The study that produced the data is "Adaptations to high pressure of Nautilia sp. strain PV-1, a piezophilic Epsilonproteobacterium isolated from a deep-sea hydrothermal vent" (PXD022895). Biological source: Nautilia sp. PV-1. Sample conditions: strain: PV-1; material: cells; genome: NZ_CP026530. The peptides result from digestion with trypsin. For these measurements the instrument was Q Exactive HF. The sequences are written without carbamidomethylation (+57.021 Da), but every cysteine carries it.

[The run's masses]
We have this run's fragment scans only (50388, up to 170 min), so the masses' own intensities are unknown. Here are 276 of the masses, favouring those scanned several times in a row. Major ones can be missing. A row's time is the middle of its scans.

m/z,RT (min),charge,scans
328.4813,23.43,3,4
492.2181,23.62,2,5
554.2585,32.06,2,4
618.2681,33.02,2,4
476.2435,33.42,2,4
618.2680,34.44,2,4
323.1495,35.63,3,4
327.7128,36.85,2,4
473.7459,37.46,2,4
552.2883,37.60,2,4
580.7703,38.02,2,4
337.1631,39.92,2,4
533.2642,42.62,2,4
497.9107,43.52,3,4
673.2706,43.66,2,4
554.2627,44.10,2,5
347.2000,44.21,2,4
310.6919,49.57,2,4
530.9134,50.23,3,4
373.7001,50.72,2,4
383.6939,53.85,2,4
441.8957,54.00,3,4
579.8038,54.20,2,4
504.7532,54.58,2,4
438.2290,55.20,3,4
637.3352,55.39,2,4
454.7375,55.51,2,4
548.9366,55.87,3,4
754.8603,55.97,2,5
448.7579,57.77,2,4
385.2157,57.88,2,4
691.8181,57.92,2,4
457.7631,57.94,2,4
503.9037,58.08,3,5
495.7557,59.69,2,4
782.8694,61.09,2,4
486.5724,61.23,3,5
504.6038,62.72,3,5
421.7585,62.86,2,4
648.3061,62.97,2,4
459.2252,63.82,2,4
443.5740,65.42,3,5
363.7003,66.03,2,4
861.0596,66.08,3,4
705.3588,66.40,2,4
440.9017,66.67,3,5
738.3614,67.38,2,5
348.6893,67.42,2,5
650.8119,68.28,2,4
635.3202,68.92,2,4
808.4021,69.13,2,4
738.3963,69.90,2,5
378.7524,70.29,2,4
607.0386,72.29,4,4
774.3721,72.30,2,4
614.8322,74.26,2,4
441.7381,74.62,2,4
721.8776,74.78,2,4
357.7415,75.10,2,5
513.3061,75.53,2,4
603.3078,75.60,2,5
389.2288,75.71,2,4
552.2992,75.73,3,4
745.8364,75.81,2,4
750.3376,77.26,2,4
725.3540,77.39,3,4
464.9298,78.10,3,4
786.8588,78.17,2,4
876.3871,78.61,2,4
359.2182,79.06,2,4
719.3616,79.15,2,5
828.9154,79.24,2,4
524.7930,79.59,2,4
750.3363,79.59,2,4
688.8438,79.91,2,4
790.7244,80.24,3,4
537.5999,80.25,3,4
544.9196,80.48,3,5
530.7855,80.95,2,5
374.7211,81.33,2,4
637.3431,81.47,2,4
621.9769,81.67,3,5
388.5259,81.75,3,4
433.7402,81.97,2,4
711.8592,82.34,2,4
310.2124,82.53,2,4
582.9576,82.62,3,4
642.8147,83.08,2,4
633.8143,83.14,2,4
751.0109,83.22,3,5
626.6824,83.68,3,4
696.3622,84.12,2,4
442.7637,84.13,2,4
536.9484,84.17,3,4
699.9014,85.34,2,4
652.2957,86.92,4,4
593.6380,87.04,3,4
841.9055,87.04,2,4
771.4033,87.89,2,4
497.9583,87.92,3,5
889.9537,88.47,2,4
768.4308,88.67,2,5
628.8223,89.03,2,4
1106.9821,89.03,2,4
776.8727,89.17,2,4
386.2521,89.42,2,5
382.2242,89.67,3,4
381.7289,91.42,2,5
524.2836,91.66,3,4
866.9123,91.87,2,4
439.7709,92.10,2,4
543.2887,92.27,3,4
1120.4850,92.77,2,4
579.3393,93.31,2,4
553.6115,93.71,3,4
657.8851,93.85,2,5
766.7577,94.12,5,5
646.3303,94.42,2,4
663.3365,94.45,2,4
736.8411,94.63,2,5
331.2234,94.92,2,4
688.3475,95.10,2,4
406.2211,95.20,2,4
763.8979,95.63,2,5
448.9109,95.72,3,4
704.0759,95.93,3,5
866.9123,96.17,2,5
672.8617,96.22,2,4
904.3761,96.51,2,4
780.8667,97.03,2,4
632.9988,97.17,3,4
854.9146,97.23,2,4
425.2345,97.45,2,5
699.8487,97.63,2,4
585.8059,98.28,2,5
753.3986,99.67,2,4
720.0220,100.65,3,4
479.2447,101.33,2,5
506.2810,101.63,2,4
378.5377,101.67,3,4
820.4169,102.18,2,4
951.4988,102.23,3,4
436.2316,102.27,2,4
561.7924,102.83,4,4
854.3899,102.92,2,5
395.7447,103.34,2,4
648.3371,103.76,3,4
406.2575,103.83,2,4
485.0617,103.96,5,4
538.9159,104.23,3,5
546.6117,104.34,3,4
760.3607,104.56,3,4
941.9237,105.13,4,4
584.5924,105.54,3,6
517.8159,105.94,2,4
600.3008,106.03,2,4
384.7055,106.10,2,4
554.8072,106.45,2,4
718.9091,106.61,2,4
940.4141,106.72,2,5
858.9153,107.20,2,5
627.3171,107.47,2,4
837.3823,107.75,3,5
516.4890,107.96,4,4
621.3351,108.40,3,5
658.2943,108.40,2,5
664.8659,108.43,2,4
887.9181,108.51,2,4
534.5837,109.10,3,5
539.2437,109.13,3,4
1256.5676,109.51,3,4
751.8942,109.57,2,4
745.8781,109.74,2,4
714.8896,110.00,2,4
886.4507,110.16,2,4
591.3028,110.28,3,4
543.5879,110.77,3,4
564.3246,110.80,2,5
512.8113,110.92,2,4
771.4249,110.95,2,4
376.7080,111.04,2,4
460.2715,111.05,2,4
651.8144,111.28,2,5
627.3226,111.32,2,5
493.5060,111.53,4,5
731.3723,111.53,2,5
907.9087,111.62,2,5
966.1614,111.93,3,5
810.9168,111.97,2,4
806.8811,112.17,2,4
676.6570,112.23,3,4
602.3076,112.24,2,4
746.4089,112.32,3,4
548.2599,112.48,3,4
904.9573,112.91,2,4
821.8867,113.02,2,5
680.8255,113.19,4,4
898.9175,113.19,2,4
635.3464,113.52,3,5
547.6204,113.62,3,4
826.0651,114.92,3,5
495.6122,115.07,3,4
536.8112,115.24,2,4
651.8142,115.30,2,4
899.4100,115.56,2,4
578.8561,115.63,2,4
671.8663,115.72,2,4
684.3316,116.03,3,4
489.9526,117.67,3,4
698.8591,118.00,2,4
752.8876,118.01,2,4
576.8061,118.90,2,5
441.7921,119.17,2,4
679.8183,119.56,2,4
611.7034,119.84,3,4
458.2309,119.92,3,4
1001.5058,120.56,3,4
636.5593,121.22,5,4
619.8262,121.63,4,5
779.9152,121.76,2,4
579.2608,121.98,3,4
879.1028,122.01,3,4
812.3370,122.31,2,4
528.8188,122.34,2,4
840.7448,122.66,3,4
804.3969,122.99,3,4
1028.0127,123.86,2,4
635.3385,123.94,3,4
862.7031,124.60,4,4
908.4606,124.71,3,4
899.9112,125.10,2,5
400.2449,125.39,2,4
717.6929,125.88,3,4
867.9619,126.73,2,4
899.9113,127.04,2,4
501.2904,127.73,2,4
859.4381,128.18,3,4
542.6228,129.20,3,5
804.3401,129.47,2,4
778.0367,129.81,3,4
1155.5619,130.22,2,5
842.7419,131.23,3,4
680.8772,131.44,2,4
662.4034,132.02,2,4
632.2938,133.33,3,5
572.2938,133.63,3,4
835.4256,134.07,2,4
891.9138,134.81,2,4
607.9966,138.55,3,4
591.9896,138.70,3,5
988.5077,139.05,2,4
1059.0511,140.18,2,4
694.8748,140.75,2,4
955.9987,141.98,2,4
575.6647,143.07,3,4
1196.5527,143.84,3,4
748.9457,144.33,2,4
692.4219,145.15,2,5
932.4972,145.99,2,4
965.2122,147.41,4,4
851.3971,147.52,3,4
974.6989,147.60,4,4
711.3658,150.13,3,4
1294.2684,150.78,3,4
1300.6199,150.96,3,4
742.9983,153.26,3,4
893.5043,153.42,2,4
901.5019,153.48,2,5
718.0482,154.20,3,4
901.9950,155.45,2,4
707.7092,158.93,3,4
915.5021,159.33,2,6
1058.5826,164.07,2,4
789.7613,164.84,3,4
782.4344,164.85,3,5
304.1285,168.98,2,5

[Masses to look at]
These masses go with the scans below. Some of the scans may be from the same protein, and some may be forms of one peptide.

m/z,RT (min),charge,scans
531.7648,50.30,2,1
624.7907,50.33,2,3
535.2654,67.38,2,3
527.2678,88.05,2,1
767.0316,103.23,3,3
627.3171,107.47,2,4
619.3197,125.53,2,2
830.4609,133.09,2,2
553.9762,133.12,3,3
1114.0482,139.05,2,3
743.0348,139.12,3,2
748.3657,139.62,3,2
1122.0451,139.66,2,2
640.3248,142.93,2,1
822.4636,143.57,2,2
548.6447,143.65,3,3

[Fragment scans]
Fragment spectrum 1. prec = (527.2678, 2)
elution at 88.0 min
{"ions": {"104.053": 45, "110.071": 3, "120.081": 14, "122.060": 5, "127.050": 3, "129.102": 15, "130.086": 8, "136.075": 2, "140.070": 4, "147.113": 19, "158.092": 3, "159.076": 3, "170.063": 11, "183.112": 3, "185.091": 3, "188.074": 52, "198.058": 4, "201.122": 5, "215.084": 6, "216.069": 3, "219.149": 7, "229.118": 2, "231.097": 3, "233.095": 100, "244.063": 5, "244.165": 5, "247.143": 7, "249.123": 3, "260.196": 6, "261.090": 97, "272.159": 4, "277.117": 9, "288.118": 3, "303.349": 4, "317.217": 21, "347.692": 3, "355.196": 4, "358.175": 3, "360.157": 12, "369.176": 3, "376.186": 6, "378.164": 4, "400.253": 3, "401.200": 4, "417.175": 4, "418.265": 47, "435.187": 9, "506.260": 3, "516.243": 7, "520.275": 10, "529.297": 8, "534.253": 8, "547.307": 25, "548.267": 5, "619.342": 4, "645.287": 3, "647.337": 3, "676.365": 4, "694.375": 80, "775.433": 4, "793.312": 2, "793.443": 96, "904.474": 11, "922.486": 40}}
Assigned peaks: 147.113 y1, 260.196 y2, 317.217 y3, 418.265 y4, 547.307 y5, 694.375 y6, 347.692 y6²⁺, 793.443 y7, 922.486 y8, 261.090 b2, 360.157 b3, 129.102 y1-H2O, 130.086 y1-NH3, 400.253 y4-H2O, 201.122 y4-NH3²⁺, 529.297 y5-H2O, 676.365 y6-H2O, 775.433 y7-H2O, 904.474 y8-H2O, 233.095 a2, 159.076 internal TG, 219.149 internal VF-CO, 229.118 internal EV, 231.097 internal ET, 247.143 internal VF, 249.123 internal FE-CO, 272.159 internal TGI, 277.117 internal FE, 288.118 internal ETG, 358.175 internal EVF-H2O, 376.186 internal EVF, 378.164 internal FET, 401.200 internal ETGI, 435.187 internal FETG, 104.053 M immonium, 120.081 F immonium
What it could be:
1) MEVFETGIK, probability 99%

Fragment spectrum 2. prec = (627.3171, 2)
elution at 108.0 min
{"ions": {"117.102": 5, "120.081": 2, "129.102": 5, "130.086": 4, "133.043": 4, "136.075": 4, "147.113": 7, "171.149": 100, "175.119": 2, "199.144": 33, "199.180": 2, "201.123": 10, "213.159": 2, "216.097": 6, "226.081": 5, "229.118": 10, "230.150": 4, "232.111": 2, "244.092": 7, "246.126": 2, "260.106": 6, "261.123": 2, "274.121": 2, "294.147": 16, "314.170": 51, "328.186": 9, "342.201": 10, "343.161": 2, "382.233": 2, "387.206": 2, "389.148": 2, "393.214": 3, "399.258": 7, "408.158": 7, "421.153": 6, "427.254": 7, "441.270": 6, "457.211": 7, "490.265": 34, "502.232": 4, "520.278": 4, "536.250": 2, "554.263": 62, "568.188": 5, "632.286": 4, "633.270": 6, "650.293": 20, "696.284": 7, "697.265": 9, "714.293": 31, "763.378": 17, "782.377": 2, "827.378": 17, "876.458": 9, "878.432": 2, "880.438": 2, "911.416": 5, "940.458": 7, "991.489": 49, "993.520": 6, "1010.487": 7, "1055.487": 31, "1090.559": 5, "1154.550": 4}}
Assigned peaks: 147.113 y1, 294.147 y2, 457.211 y3, 554.263 y4, 714.293 y5, 827.378 y6, 940.458 y7, 1055.487 y8, 1154.550 y9, 199.144 b2, 314.170 b3, 427.254 b4, 129.102 y1-H2O, 130.086 y1-NH3, 230.150 y2-CH4SO, 393.214 y3-CH4SO, 490.265 y4-CH4SO, 536.250 y4-H2O, 650.293 y5-CH4SO, 697.265 y5-NH3, 763.378 y6-CH4SO, 876.458 y7-CH4SO, 991.489 y8-CH4SO, 1090.559 y9-CH4SO, 171.149 a2, 399.258 a4, 201.123 internal DL-CO, 229.118 internal DL, 246.126 internal LC-CO, 261.123 internal PY, 274.121 internal LC, 328.186 internal VDL, 342.201 internal DLL, 387.206 internal LLC, 408.158 internal PYM[+15.9949], 421.153 internal CPY, 441.270 internal VDLL, 502.232 internal DLLC, 568.188 internal CPYM[+15.9949], 133.043 C(cam) immonium, 136.075 Y immonium
What it could be:
1) VVDLLCPYM[+15.9949]K, probability 99%

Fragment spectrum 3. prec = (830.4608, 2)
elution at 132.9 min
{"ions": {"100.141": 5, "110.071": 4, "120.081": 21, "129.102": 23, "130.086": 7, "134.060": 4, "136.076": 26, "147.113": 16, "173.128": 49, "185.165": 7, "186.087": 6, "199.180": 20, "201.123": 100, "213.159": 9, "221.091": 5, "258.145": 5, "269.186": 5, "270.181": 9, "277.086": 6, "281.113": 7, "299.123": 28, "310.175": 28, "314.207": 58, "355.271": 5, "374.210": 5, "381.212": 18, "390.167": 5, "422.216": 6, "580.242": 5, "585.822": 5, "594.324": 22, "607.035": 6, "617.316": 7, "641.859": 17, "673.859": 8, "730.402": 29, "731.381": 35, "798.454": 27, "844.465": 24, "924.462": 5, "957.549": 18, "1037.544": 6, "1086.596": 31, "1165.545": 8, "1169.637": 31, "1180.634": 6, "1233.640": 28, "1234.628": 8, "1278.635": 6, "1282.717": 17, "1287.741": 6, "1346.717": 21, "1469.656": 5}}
Assigned peaks: 147.113 y1, 310.175 y2, 381.212 y3, 594.324 y5, 731.381 y6, 844.465 y7, 957.549 y8, 1086.596 y9, 617.316 y10²⁺, 1346.717 y11, 673.859 y11²⁺, 730.402 y12²⁺, 201.123 b2, 314.207 b3, 1180.634 b10, 129.102 y1-H2O, 130.086 y1-NH3, 1169.637 y10-CH4SO, 1282.717 y11-CH4SO, 641.859 y11-CH4SO²⁺, 173.128 a2, 185.165 internal VI-CO, 213.159 internal VI, 277.086 internal M[+15.9949]E, 374.210 internal IIM[+15.9949], 390.167 internal IM[+15.9949]E, 422.216 internal HNVA, 110.071 H immonium, 136.076 Y immonium
What it could be:
1) TVIIM[+15.9949]ELIHNVAYK, probability 99%

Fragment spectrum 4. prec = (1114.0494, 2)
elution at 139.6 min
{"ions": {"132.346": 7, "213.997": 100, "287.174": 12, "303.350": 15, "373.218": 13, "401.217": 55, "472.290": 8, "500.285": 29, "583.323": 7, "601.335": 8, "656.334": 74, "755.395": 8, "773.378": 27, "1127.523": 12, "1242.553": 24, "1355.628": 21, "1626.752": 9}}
Assigned peaks: 373.218 y3, 656.334 y6, 755.395 y7, 1127.523 y11, 1242.553 y12, 1355.628 y13, 1626.752 y16, 287.174 b2, 401.217 b3, 500.285 b4, 601.335 b5, 773.378 b7, 583.323 b5-H2O, 472.290 a4
What it could be:
1) [+26.0157]-IFNVTGDVIDGGEEVPADTPR, probability 90%

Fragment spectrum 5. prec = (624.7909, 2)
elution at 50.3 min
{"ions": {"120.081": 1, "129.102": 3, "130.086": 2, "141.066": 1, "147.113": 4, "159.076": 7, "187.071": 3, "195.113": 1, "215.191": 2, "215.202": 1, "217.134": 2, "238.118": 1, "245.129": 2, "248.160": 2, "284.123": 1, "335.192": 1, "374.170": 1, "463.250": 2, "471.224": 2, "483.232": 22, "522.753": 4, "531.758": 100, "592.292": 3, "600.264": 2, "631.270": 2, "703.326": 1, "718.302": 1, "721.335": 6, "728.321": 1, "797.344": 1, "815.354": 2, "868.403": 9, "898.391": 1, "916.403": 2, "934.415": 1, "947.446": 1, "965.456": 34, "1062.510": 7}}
Assigned peaks: 147.113 y1, 248.160 y2, 335.192 y3, 463.250 y4, 592.292 y5, 721.335 y6, 868.403 y7, 965.456 y8, 483.232 y8²⁺, 1062.510 y9, 531.758 y9²⁺, 187.071 b2, 284.123 b3, 129.102 y1-H2O, 130.086 y1-NH3, 703.326 y6-H2O, 947.446 y8-H2O, 522.753 y9-H2O²⁺, 159.076 a2, 195.113 internal PP, 217.134 internal PF-CO, 245.129 internal PF, 374.170 internal PFE, 471.224 internal PPFE, 600.264 internal PPFEE, 631.270 internal PFEEQ, 718.302 internal PFEEQS, 728.321 internal PPFEEQ, 120.081 F immonium
What it could be:
1) DAPPFEEQSTK, probability 99%

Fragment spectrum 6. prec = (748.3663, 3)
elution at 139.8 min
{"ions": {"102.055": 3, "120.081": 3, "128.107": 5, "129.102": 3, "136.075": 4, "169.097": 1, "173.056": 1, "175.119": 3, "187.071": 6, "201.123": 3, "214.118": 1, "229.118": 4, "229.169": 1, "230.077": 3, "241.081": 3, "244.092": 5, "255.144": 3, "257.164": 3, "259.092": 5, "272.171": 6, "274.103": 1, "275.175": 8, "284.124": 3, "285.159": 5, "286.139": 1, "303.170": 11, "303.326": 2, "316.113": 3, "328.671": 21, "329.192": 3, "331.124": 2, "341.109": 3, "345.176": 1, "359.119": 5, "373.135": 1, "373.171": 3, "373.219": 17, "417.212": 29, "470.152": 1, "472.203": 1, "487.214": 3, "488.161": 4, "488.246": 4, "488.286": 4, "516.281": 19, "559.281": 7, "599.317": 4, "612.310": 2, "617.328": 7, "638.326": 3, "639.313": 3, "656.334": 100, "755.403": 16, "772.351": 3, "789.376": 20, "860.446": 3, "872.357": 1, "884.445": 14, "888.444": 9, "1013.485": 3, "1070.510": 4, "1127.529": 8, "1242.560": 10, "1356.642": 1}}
Relative to scan 4, the neutral mass is about 15.99 Da heavier. The peaks in common include that scan's y3, y6, y7, y11 and y12. Moved by the same mass: that scan's b2 to 303.170, b3 to 417.212, b4 to 516.281, b5 to 617.328, b7 to 789.376.
Assigned peaks: 175.119 y1, 272.171 y2, 373.219 y3, 488.246 y4, 559.281 y5, 656.334 y6, 328.671 y6²⁺, 755.403 y7, 884.445 y8, 1013.485 y9, 1070.510 y10, 1127.529 y11, 1242.560 y12, 303.170 b2, 417.212 b3, 516.281 b4, 617.328 b5, 789.376 b7, 888.444 b8, 255.144 y2-NH3, 638.326 y6-H2O, 639.313 y6-NH3, 285.159 b2-H2O, 599.317 b5-H2O, 772.351 b7-NH3, 128.107 a1, 275.175 a2, 488.286 a4, 860.446 a8, 169.097 internal PA, 173.056 internal GD, 187.071 internal GE, 201.123 internal VT, 214.118 internal NV, 229.118 internal ID, 230.077 internal DGG, 241.081 internal EE-H2O, 244.092 internal GGE, 259.092 internal EE, 274.103 internal TGD, 284.124 internal PAD, 286.139 internal IDG, 316.113 internal GEE, 359.119 internal DGGE, 373.135 internal GGEE, 373.171 internal VTGD, 102.055 E immonium, 120.081 F immonium
What it could be:
1) [+42.0106]-IFNVTGDVIDGGEEVPADTPR, probability 85%
2) none of these, probability 15%

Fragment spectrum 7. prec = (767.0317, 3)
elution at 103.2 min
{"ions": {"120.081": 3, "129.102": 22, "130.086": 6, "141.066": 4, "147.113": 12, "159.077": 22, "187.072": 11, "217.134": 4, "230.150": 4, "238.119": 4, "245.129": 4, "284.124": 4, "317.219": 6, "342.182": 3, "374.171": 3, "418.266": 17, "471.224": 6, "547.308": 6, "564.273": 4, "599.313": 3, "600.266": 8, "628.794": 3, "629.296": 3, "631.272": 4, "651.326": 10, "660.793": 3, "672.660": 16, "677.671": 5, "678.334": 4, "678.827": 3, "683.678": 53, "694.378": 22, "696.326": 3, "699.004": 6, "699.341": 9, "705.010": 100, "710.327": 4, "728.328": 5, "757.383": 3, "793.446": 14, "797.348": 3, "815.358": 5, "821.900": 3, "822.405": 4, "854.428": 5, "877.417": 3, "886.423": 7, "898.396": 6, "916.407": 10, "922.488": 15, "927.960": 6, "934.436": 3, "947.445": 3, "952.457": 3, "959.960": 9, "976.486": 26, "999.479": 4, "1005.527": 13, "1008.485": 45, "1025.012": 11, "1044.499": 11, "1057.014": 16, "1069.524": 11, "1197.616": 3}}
Compared with scan 5, the neutral mass is about 1050.51 Da heavier. Recurring here: scan 5's b2, b3 and y1. Moved by the same mass, divided by the ion's charge: scan 5's y8²⁺ to 1008.485 (y17²⁺ here), y9²⁺ to 1057.014 (y18²⁺ here).
Assigned peaks: 147.113 y1, 317.219 y3, 418.266 y4, 547.308 y5, 694.378 y6, 793.446 y7, 922.488 y8, 1069.524 y9, 1197.616 y10, 599.313 y10²⁺, 757.383 y13²⁺, 821.900 y14²⁺, 886.423 y15²⁺, 959.960 y16²⁺, 1008.485 y17²⁺, 672.660 y17³⁺, 1057.014 y18²⁺, 705.010 y18³⁺, 187.072 b2, 284.124 b3, 129.102 y1-H2O, 130.086 y1-NH3, 1005.527 y9-CH4SO, 854.428 y15-CH4SO²⁺, 877.417 y15-H2O²⁺, 927.960 y16-CH4SO²⁺, 976.486 y17-CH4SO²⁺, 999.479 y17-H2O²⁺, 1025.012 y18-CH4SO²⁺, 159.077 a2, 342.182 internal PPF, 374.171 internal PFE, 471.224 internal PPFE, 600.266 internal PPFEE, 631.272 internal PFEEQ, 728.328 internal PPFEEQ, 120.081 F immonium, 822.405 y14²⁺ 13C
What it could be:
1) DAPPFEEQSTKM[+15.9949]EVFETGIK, probability 99%

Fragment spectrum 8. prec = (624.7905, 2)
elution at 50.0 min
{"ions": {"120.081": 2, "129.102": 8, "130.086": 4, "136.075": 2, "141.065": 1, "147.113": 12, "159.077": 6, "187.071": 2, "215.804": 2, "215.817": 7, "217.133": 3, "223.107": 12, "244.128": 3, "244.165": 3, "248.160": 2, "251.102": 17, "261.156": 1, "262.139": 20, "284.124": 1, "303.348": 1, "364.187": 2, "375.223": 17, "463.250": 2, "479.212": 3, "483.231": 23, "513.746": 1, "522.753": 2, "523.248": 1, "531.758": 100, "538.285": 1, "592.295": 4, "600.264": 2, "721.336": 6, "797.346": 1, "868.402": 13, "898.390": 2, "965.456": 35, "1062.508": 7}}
Same precursor as scan 5 and at about the same time. Recurring here: scan 5's y4, y5, y6, y7, y8, y8²⁺, y9 and y9²⁺.
Assigned peaks: 147.113 y1, 248.160 y2, 463.250 y4, 592.295 y5, 721.336 y6, 868.402 y7, 965.456 y8, 483.231 y8²⁺, 1062.508 y9, 531.758 y9²⁺, 187.071 b2, 284.124 b3, 129.102 y1-H2O, 130.086 y1-NH3, 522.753 y9-H2O²⁺, 523.248 y9-NH3²⁺, 159.077 a2, 600.264 internal PPFEE, 120.081 F immonium
What it could be:
1) DAPPFEEQSTK, probability 99%

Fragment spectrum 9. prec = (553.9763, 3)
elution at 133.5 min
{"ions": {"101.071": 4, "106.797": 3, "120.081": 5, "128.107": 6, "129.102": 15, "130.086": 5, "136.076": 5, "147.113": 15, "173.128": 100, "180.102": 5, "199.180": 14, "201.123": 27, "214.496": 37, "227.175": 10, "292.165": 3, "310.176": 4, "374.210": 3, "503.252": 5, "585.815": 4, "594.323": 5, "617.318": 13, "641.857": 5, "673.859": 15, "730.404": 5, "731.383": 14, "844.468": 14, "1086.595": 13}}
Same neutral mass as scan 3, in a different charge state. The peaks in common include scan 3's y2, y5, y6, y7, y9, y10²⁺, y11²⁺ and y12²⁺.
Assigned peaks: 147.113 y1, 310.176 y2, 594.323 y5, 731.383 y6, 844.468 y7, 1086.595 y9, 617.318 y10²⁺, 673.859 y11²⁺, 730.404 y12²⁺, 201.123 b2, 129.102 y1-H2O, 130.086 y1-NH3, 292.165 y2-H2O, 641.857 y11-CH4SO²⁺, 173.128 a2, 199.180 internal II-CO, 227.175 internal II, 374.210 internal IIM[+15.9949], 503.252 internal IIM[+15.9949]E, 136.076 Y immonium
What it could be:
1) TVIIM[+15.9949]ELIHNVAYK, probability 99%

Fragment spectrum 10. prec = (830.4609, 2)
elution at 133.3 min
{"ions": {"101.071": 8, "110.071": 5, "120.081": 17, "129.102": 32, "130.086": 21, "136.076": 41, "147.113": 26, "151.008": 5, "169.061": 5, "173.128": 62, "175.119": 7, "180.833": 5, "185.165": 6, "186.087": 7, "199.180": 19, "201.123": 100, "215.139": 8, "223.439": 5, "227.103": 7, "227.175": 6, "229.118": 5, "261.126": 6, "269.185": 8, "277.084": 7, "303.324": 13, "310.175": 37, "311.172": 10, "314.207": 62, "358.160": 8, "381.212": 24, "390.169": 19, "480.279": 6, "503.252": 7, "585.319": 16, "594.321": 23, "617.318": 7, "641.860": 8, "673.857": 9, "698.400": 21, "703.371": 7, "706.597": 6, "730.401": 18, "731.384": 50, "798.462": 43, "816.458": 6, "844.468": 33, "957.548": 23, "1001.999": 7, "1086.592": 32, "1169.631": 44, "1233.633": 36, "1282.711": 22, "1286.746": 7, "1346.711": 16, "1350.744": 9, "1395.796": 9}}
Same neutral mass as scan 9, at another charge and at about the same time. Shared peaks include scan 9's y2, y5, y6, y7, y9, y10²⁺, y11²⁺ and y12²⁺.
Assigned peaks: 147.113 y1, 310.175 y2, 381.212 y3, 480.279 y4, 594.321 y5, 731.384 y6, 844.468 y7, 957.548 y8, 1086.592 y9, 1233.633 y10, 617.318 y10²⁺, 1346.711 y11, 673.857 y11²⁺, 730.401 y12²⁺, 201.123 b2, 314.207 b3, 703.371 b6, 816.458 b7, 1350.744 b12, 129.102 y1-H2O, 130.086 y1-NH3, 1169.631 y10-CH4SO, 585.319 y10-CH4SO²⁺, 1282.711 y11-CH4SO, 641.860 y11-CH4SO²⁺, 1395.796 y12-CH4SO, 698.400 y12-CH4SO²⁺, 1286.746 b12-CH4SO, 173.128 a2, 798.462 precursor-CH4SO²⁺, 199.180 internal II-CO, 227.175 internal II, 261.126 internal IM[+15.9949], 277.084 internal M[+15.9949]E, 390.169 internal IM[+15.9949]E, 503.252 internal IIM[+15.9949]E, 110.071 H immonium, 136.076 Y immonium
What it could be:
1) TVIIM[+15.9949]ELIHNVAYK, probability 99%

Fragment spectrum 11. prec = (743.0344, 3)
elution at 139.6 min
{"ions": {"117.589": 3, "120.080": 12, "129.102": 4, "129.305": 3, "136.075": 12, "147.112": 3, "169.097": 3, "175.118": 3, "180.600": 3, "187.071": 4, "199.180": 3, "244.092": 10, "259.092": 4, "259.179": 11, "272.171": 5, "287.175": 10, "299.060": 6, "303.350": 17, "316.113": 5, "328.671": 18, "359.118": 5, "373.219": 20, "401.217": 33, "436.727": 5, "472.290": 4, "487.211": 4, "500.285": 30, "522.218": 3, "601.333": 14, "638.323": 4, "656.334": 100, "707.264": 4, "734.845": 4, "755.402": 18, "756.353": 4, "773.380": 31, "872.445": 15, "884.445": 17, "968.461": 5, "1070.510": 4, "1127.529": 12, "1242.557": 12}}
Same neutral mass as scan 4, at another charge and at about the same time. Shared peaks include scan 4's b4, b5, b7, y3, y6, y7, y11 and y12.
Assigned peaks: 175.118 y1, 272.171 y2, 373.219 y3, 656.334 y6, 328.671 y6²⁺, 755.402 y7, 884.445 y8, 1070.510 y10, 1127.529 y11, 1242.557 y12, 287.175 b2, 401.217 b3, 500.285 b4, 601.333 b5, 773.380 b7, 872.445 b8, 638.323 y6-H2O, 756.353 b7-NH3, 259.179 a2, 472.290 a4, 169.097 internal PA, 187.071 internal GE, 244.092 internal GGE, 259.092 internal EE, 316.113 internal GEE, 359.118 internal DGGE, 120.080 F immonium
What it could be:
1) [+26.0157]-IFNVTGDVIDGGEEVPADTPR, probability 85%
2) none of these, probability 15%

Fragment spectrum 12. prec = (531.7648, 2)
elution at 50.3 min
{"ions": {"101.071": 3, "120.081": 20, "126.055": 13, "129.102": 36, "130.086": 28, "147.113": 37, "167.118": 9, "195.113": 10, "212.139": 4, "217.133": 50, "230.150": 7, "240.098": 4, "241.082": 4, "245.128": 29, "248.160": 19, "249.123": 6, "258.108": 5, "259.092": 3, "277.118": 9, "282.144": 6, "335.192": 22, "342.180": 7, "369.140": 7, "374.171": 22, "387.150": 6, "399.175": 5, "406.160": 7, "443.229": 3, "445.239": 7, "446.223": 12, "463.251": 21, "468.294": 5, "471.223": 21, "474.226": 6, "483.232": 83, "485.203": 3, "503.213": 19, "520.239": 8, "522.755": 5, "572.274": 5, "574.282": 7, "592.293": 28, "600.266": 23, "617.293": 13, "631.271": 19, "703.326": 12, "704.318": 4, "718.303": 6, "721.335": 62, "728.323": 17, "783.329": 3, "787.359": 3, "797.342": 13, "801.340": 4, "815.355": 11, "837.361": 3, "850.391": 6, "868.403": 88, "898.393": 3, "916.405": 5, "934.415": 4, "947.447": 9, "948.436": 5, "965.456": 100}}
Compared with scan 8, the neutral mass is about 186.05 Da lighter. The peaks in common include that scan's y1, y2, y4, y5, y6, y7, y8 and y8²⁺.
Assigned peaks: 147.113 y1, 248.160 y2, 335.192 y3, 463.251 y4, 592.293 y5, 721.335 y6, 868.403 y7, 965.456 y8, 483.232 y8²⁺, 195.113 b2, 342.180 b3, 471.223 b4, 600.266 b5, 728.323 b6, 815.355 b7, 916.405 b8, 129.102 y1-H2O, 130.086 y1-NH3, 230.150 y2-H2O, 445.239 y4-H2O, 446.223 y4-NH3, 574.282 y5-H2O, 703.326 y6-H2O, 850.391 y7-H2O, 947.447 y8-H2O, 948.436 y8-NH3, 474.226 y8-H2O²⁺, 797.342 b7-H2O, 898.393 b8-H2O, 167.118 a2, 443.229 a4, 572.274 a5, 787.359 a7, 522.755 precursor-H2O²⁺, 217.133 internal PF-CO, 240.098 internal EQ-H2O, 241.082 internal EE-H2O, 245.128 internal PF, 249.123 internal FE-CO, 258.108 internal EQ, 259.092 internal EE, 277.118 internal FE, 369.140 internal EEQ-H2O, 374.171 internal PFE, 387.150 internal EEQ, 406.160 internal FEE, 503.213 internal PFEE, 631.271 internal PFEEQ, 718.303 internal PFEEQS, 101.071 Q immonium, 120.081 F immonium
What it could be:
1) PPFEEQSTK, probability 90%

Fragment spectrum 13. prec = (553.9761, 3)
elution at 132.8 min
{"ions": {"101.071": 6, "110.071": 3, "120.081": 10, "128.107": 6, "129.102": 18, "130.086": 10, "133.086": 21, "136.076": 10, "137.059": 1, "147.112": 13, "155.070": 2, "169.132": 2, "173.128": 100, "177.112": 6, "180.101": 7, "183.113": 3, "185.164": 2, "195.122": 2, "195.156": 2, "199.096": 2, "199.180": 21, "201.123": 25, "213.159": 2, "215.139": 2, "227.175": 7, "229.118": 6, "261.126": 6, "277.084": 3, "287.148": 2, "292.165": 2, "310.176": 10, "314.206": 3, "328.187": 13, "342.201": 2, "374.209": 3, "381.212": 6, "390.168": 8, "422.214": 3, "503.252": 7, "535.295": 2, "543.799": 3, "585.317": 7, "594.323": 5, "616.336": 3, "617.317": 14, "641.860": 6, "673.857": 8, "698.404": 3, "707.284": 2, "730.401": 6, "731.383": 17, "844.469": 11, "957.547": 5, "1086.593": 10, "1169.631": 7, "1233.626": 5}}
Same neutral mass as scan 3, in a different charge state and at about the same time. Shared peaks include scan 3's y5, y6, y7, y8, y9, y10²⁺, y11²⁺ and y12²⁺.
Assigned peaks: 147.112 y1, 310.176 y2, 381.212 y3, 594.323 y5, 731.383 y6, 844.469 y7, 957.547 y8, 1086.593 y9, 543.799 y9²⁺, 1233.626 y10, 617.317 y10²⁺, 673.857 y11²⁺, 730.401 y12²⁺, 201.123 b2, 314.206 b3, 129.102 y1-H2O, 130.086 y1-NH3, 292.165 y2-H2O, 1169.631 y10-CH4SO, 585.317 y10-CH4SO²⁺, 641.860 y11-CH4SO²⁺, 698.404 y12-CH4SO²⁺, 183.113 b2-H2O, 173.128 a2, 185.164 internal VI-CO, 199.180 internal II-CO, 213.159 internal VI, 227.175 internal II, 261.126 internal IM[+15.9949], 277.084 internal M[+15.9949]E, 374.209 internal IIM[+15.9949], 390.168 internal IM[+15.9949]E, 422.214 internal HNVA, 503.252 internal IIM[+15.9949]E, 110.071 H immonium, 136.076 Y immonium
What it could be:
1) TVIIM[+15.9949]ELIHNVAYK, probability 99%

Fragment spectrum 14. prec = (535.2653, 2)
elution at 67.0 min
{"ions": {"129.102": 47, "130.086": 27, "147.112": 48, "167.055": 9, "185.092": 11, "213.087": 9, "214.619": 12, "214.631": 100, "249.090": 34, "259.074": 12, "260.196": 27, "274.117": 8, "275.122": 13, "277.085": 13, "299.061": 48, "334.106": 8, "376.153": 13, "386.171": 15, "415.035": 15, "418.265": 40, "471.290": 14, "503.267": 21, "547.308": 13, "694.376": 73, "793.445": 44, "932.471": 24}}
Against scan 1, the neutral mass is about 16.00 Da heavier. Shared peaks include scan 1's y1, y2, y4, y5, y6 and y7. Shifted by that mass: scan 1's b2 to 277.085, b3 to 376.153.
Assigned peaks: 147.112 y1, 260.196 y2, 418.265 y4, 547.308 y5, 694.376 y6, 793.445 y7, 277.085 b2, 376.153 b3, 129.102 y1-H2O, 130.086 y1-NH3, 213.087 b2-CH4SO, 259.074 b2-H2O, 249.090 a2, 503.267 precursor-CH4SO²⁺
What it could be:
1) M[+15.9949]EVFETGIK, probability 99%

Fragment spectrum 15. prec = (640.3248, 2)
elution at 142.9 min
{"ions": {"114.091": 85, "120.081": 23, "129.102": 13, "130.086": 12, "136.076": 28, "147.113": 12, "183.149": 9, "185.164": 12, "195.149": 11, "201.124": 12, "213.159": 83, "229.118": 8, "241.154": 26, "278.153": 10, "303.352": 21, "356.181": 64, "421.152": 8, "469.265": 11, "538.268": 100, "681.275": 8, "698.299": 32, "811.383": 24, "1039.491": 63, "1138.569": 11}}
Assigned peaks: 147.113 y1, 278.153 y2, 538.268 y4, 698.299 y5, 811.383 y6, 1039.491 y8, 1138.569 y9, 241.154 b2, 356.181 b3, 469.265 b4, 129.102 y1-H2O, 130.086 y1-NH3, 681.275 y5-NH3, 114.091 a1, 213.159 a2, 201.124 internal DL-CO, 229.118 internal DL, 421.152 internal CPY, 136.076 Y immonium
What it could be:
1) [+42.0106]-VVDLLCPYMK, probability 85%
2) none of these, probability 15%

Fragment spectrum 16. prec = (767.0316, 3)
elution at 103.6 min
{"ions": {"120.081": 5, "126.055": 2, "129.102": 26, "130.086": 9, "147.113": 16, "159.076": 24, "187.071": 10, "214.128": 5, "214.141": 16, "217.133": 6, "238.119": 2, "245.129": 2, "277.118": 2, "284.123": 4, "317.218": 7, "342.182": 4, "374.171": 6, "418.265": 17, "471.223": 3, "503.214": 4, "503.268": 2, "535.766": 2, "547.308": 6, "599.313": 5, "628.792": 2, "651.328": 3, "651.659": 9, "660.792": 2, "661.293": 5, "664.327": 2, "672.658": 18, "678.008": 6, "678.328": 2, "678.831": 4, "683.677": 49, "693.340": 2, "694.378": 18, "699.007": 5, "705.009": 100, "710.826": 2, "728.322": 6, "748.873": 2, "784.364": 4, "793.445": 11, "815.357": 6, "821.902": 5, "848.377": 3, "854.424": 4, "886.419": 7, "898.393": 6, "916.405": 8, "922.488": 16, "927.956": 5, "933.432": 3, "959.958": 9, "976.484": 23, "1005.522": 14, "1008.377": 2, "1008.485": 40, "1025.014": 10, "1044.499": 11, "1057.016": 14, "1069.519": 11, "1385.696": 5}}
The same precursor as scan 7 and at about the same time. The peaks in common include that scan's y10²⁺, y14²⁺, y15²⁺, y16²⁺, y17²⁺, y17³⁺, y18²⁺ and y18³⁺.
Assigned peaks: 147.113 y1, 317.218 y3, 418.265 y4, 547.308 y5, 694.378 y6, 793.445 y7, 922.488 y8, 1069.519 y9, 599.313 y10²⁺, 1385.696 y12, 821.902 y14²⁺, 886.419 y15²⁺, 959.958 y16²⁺, 1008.485 y17²⁺, 672.658 y17³⁺, 1057.016 y18²⁺, 705.009 y18³⁺, 187.071 b2, 284.123 b3, 129.102 y1-H2O, 130.086 y1-NH3, 1005.522 y9-CH4SO, 748.873 y13-NH3²⁺, 854.424 y15-CH4SO²⁺, 927.956 y16-CH4SO²⁺, 976.484 y17-CH4SO²⁺, 1025.014 y18-CH4SO²⁺, 159.076 a2, 342.182 internal PPF, 374.171 internal PFE, 471.223 internal PPFE, 503.214 internal PFEE, 728.322 internal PPFEEQ, 120.081 F immonium
What it could be:
1) DAPPFEEQSTKM[+15.9949]EVFETGIK, probability 99%

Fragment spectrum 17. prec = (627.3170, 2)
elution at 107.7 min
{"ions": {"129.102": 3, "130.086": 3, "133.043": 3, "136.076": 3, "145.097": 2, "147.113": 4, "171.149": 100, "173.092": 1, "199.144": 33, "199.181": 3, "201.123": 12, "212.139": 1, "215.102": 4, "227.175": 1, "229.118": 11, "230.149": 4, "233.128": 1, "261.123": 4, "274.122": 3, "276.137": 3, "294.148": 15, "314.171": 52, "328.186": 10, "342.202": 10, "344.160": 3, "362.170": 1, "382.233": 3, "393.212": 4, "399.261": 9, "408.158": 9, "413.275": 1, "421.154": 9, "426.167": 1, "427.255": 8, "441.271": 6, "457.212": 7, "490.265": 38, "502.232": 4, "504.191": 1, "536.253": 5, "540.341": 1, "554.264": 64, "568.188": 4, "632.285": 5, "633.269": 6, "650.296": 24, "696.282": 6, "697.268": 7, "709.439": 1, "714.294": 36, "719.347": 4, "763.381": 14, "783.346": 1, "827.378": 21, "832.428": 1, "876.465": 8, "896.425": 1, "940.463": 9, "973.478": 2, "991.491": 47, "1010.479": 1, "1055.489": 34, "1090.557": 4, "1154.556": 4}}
The same precursor as scan 2 and at about the same time. Recurring here: that scan's y2, y3, y4, y5, y6, y7, y8 and y9.
Assigned peaks: 147.113 y1, 294.148 y2, 457.212 y3, 554.264 y4, 714.294 y5, 827.378 y6, 940.463 y7, 1055.489 y8, 1154.556 y9, 199.144 b2, 314.171 b3, 427.255 b4, 540.341 b5, 129.102 y1-H2O, 130.086 y1-NH3, 230.149 y2-CH4SO, 276.137 y2-H2O, 393.212 y3-CH4SO, 490.265 y4-CH4SO, 536.253 y4-H2O, 650.296 y5-CH4SO, 697.268 y5-NH3, 763.381 y6-CH4SO, 876.465 y7-CH4SO, 991.491 y8-CH4SO, 1090.557 y9-CH4SO, 171.149 a2, 399.261 a4, 199.181 internal LL-CO, 201.123 internal DL-CO, 215.102 internal VD, 227.175 internal LL, 229.118 internal DL, 233.128 internal PY-CO, 261.123 internal PY, 274.122 internal LC, 328.186 internal VDL, 342.202 internal DLL, 408.158 internal PYM[+15.9949], 421.154 internal CPY, 441.271 internal VDLL, 502.232 internal DLLC, 568.188 internal CPYM[+15.9949], 133.043 C(cam) immonium, 136.076 Y immonium
What it could be:
1) VVDLLCPYM[+15.9949]K, probability 99%

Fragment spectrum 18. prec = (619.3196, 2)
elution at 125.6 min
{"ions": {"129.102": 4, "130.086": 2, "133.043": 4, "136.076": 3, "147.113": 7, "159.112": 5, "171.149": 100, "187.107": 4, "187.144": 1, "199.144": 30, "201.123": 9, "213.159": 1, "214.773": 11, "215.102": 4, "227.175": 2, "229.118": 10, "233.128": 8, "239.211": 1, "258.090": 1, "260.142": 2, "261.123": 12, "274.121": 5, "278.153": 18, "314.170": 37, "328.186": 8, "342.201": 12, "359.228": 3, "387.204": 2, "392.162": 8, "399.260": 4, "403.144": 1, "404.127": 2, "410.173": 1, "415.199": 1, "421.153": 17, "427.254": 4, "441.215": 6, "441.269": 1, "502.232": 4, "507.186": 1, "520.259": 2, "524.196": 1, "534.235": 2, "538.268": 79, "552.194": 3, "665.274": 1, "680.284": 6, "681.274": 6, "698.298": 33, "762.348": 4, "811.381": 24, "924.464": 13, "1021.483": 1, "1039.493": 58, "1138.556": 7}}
Relative to scan 17, this peptide measures about 15.99 Da lighter. The peaks in common include scan 17's b2, b3, b4 and y1. Moved by the same mass: scan 17's y2 to 278.153, y3 to 441.215, y4 to 538.268, y5 to 698.298, y6 to 811.381.
Assigned peaks: 147.113 y1, 278.153 y2, 441.215 y3, 538.268 y4, 698.298 y5, 811.381 y6, 924.464 y7, 1039.493 y8, 1138.556 y9, 199.144 b2, 314.170 b3, 427.254 b4, 129.102 y1-H2O, 130.086 y1-NH3, 260.142 y2-H2O, 261.123 y2-NH3, 520.259 y4-H2O, 681.274 y5-NH3, 1021.483 y8-H2O, 171.149 a2, 399.260 a4, 187.107 internal VD-CO, 201.123 internal DL-CO, 215.102 internal VD, 227.175 internal LL, 229.118 internal DL, 258.090 internal CP, 274.121 internal LC, 328.186 internal VDL, 342.201 internal DLL, 387.204 internal LLC, 392.162 internal PYM, 421.153 internal CPY, 441.269 internal VDLL, 502.232 internal DLLC, 534.235 internal LCPY, 552.194 internal CPYM, 133.043 C(cam) immonium, 136.076 Y immonium
What it could be:
1) VVDLLCPYMK, probability 99%

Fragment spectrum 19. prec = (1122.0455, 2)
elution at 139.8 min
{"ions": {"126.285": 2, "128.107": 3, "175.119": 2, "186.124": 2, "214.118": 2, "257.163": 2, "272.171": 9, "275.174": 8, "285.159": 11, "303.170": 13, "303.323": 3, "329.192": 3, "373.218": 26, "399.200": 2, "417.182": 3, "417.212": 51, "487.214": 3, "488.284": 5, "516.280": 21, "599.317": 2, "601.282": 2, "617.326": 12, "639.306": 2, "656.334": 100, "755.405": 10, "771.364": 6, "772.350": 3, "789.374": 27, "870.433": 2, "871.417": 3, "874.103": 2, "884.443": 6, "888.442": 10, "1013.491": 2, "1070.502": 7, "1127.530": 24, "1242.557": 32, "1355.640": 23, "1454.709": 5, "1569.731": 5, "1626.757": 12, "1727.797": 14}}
The same neutral mass as scan 6, in a different charge state and at about the same time. Shared peaks include scan 6's y3, y6, y7, y8, y9, y10, y11 and y12.
Assigned peaks: 175.119 y1, 272.171 y2, 373.218 y3, 656.334 y6, 755.405 y7, 884.443 y8, 1013.491 y9, 1070.502 y10, 1127.530 y11, 1242.557 y12, 1355.640 y13, 1454.709 y14, 1569.731 y15, 1626.757 y16, 1727.797 y17, 303.170 b2, 417.212 b3, 516.280 b4, 617.326 b5, 789.374 b7, 888.442 b8, 639.306 y6-NH3, 285.159 b2-H2O, 399.200 b3-H2O, 599.317 b5-H2O, 771.364 b7-H2O, 772.350 b7-NH3, 870.433 b8-H2O, 871.417 b8-NH3, 128.107 a1, 275.174 a2, 488.284 a4, 186.124 internal NV-CO, 214.118 internal NV
What it could be:
1) [+42.0106]-IFNVTGDVIDGGEEVPADTPR, probability 55%
2) none of these, probability 45%

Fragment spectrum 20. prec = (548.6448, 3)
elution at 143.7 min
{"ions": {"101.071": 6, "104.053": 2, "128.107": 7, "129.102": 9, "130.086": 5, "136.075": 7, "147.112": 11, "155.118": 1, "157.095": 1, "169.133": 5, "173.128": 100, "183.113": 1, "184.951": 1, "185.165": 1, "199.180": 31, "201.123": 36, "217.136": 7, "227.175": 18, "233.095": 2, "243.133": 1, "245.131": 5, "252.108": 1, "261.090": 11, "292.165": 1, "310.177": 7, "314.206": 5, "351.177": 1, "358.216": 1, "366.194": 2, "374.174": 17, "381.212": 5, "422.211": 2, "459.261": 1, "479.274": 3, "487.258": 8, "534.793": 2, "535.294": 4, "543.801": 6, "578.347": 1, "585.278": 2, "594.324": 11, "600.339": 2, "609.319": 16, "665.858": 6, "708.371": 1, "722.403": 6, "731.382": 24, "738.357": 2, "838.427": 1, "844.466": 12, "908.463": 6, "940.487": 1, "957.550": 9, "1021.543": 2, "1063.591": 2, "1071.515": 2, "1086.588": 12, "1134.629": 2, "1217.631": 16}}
Against scan 13, the neutral mass is about 15.99 Da lighter. Shared peaks include that scan's y2, y3, y5, y6, y7, y8, y9 and y9²⁺. Moved by the same mass, divided by the ion's charge: scan 13's y10 to 1217.631, y10²⁺ to 609.319, y11²⁺ to 665.858, y12²⁺ to 722.403.
Assigned peaks: 147.112 y1, 310.177 y2, 381.212 y3, 594.324 y5, 731.382 y6, 366.194 y6²⁺, 844.466 y7, 957.550 y8, 479.274 y8²⁺, 1086.588 y9, 543.801 y9²⁺, 1217.631 y10, 609.319 y10²⁺, 665.858 y11²⁺, 722.403 y12²⁺, 201.123 b2, 314.206 b3, 129.102 y1-H2O, 130.086 y1-NH3, 292.165 y2-H2O, 534.793 y9-H2O²⁺, 183.113 b2-H2O, 173.128 a2, 199.180 internal II-CO, 217.136 internal IM-CO, 227.175 internal II, 233.095 internal ME-CO, 243.133 internal EL, 245.131 internal IM, 252.108 internal HN, 261.090 internal ME, 351.177 internal HNV, 358.216 internal IIM, 374.174 internal IME, 422.211 internal HNVA, 487.258 internal IIME, 104.053 M immonium, 136.075 Y immonium
What it could be:
1) TVIIMELIHNVAYK, probability 99%

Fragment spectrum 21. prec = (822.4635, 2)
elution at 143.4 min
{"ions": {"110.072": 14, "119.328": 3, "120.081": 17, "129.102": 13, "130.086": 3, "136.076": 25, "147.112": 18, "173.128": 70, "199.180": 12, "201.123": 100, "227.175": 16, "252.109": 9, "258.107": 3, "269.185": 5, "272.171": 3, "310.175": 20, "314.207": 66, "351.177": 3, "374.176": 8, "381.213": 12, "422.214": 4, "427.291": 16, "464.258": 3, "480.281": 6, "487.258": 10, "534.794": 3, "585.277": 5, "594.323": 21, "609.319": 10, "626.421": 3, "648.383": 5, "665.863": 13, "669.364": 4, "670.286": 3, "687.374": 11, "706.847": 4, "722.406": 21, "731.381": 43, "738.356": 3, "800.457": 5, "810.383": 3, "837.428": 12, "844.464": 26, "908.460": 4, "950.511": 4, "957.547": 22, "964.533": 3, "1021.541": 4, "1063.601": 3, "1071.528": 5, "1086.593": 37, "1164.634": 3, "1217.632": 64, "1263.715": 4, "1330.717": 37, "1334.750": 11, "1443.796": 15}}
The same neutral mass as scan 20, at another charge and at about the same time. Recurring here: scan 20's y6, y7, y8, y9, y10, y10²⁺, y11²⁺ and y12²⁺.
Assigned peaks: 147.112 y1, 310.175 y2, 381.213 y3, 480.281 y4, 594.323 y5, 731.381 y6, 844.464 y7, 957.547 y8, 1086.593 y9, 1217.632 y10, 609.319 y10²⁺, 1330.717 y11, 665.863 y11²⁺, 1443.796 y12, 722.406 y12²⁺, 201.123 b2, 314.207 b3, 427.291 b4, 687.374 b6, 800.457 b7, 1164.634 b10, 1263.715 b11, 1334.750 b12, 129.102 y1-H2O, 130.086 y1-NH3, 534.794 y9-H2O²⁺, 669.364 b6-H2O, 173.128 a2, 199.180 internal II-CO, 227.175 internal II, 252.109 internal HN, 351.177 internal HNV, 374.176 internal IME, 422.214 internal HNVA, 464.258 internal IHNV, 487.258 internal IIME, 110.072 H immonium, 136.076 Y immonium
What it could be:
1) TVIIMELIHNVAYK, probability 99%

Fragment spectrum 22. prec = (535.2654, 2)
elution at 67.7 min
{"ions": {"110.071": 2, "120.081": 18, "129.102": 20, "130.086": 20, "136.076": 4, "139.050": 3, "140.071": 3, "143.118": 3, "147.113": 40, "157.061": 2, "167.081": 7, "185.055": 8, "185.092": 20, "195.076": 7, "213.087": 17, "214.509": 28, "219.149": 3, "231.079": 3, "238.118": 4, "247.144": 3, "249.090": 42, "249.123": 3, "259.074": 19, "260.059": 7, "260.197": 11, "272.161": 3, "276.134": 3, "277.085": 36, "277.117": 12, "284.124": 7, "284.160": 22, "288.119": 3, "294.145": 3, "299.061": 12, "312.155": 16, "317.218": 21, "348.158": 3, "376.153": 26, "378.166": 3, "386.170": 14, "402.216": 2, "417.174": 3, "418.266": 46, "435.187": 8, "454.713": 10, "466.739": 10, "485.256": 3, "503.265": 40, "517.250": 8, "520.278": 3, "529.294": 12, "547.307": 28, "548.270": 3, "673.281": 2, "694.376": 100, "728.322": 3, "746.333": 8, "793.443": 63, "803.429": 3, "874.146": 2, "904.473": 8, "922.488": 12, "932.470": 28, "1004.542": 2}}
Same precursor as scan 14. Shared peaks include scan 14's b2, b3, y1, y2, y4, y5, y6 and y7.
Assigned peaks: 147.113 y1, 260.197 y2, 317.218 y3, 418.266 y4, 547.307 y5, 694.376 y6, 793.443 y7, 922.488 y8, 277.085 b2, 376.153 b3, 129.102 y1-H2O, 130.086 y1-NH3, 529.294 y5-H2O, 904.473 y8-H2O, 213.087 b2-CH4SO, 259.074 b2-H2O, 312.155 b3-CH4SO, 746.333 b7-CH4SO, 249.090 a2, 348.158 a3, 503.265 precursor-CH4SO²⁺, 219.149 internal VF-CO, 247.144 internal VF, 249.123 internal FE-CO, 272.161 internal TGI, 277.117 internal FE, 288.119 internal ETG, 378.166 internal FET, 435.187 internal FETG, 120.081 F immonium
What it could be:
1) M[+15.9949]EVFETGIK, probability 99%

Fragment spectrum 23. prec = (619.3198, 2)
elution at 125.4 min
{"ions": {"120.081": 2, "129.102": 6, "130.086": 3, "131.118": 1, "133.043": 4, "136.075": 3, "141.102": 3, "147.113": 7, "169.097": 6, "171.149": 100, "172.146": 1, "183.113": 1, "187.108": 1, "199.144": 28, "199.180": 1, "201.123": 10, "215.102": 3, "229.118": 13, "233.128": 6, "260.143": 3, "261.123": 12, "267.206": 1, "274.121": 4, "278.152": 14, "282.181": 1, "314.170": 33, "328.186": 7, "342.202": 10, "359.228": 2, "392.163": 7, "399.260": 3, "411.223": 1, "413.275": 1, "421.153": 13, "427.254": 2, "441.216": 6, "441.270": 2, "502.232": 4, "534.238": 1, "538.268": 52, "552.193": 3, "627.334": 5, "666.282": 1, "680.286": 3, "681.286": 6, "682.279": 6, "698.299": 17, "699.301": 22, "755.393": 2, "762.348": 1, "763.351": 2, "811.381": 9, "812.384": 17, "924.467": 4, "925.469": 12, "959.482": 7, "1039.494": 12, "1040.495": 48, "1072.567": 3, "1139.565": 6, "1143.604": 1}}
Same precursor as scan 18 and at about the same time. The peaks in common include scan 18's y1, y2, y3, y4, y5, y6, y7 and y8.
Assigned peaks: 147.113 y1, 278.152 y2, 441.216 y3, 538.268 y4, 698.299 y5, 811.381 y6, 924.467 y7, 1039.494 y8, 199.144 b2, 314.170 b3, 427.254 b4, 129.102 y1-H2O, 130.086 y1-NH3, 260.143 y2-H2O, 261.123 y2-NH3, 171.149 a2, 399.260 a4, 187.108 internal VD-CO, 201.123 internal DL-CO, 215.102 internal VD, 229.118 internal DL, 274.121 internal LC, 328.186 internal VDL, 342.202 internal DLL, 392.163 internal PYM, 421.153 internal CPY, 441.270 internal VDLL, 502.232 internal DLLC, 534.238 internal LCPY, 552.193 internal CPYM, 133.043 C(cam) immonium, 136.075 Y immonium
What it could be:
1) VVDLLCPYMK, probability 99%

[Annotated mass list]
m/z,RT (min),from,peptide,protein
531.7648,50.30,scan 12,PPFEEQSTK,atpD
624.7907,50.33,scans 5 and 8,DAPPFEEQSTK,atpD
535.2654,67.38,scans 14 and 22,M[+15.9949]EVFETGIK,atpD
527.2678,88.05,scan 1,MEVFETGIK,atpD
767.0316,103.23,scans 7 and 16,DAPPFEEQSTKM[+15.9949]EVFETGIK,atpD
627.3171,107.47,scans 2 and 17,VVDLLCPYM[+15.9949]K,atpD
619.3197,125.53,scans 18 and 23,VVDLLCPYMK,atpD
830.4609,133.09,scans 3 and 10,TVIIM[+15.9949]ELIHNVAYK,atpD
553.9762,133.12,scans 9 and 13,TVIIM[+15.9949]ELIHNVAYK,atpD
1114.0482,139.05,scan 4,[+26.0157]-IFNVTGDVIDGGEEVPADTPR,atpD
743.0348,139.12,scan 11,[+26.0157]-IFNVTGDVIDGGEEVPADTPR,atpD
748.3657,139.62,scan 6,[+42.0106]-IFNVTGDVIDGGEEVPADTPR,atpD
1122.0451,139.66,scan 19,[+42.0106]-IFNVTGDVIDGGEEVPADTPR (uncertain),"atpD, if the peptide is right"
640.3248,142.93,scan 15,[+42.0106]-VVDLLCPYMK,atpD
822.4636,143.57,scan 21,TVIIMELIHNVAYK,atpD
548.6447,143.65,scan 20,TVIIMELIHNVAYK,atpD

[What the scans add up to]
- Scans 1, 2, 3, 4, 5, 6, 7, 8, 9, 10, 11, 12, 13, 14, 15, 16, 17, 18, 20, 21, 22 and 23: 7 peptides of ATP synthase subunit beta (atpD, B9L7Y7, Nautilia profundicola). These scans cover residues 90-110, 116-145 and 160-173 of its 468 residues. Scan 19 may belong here too.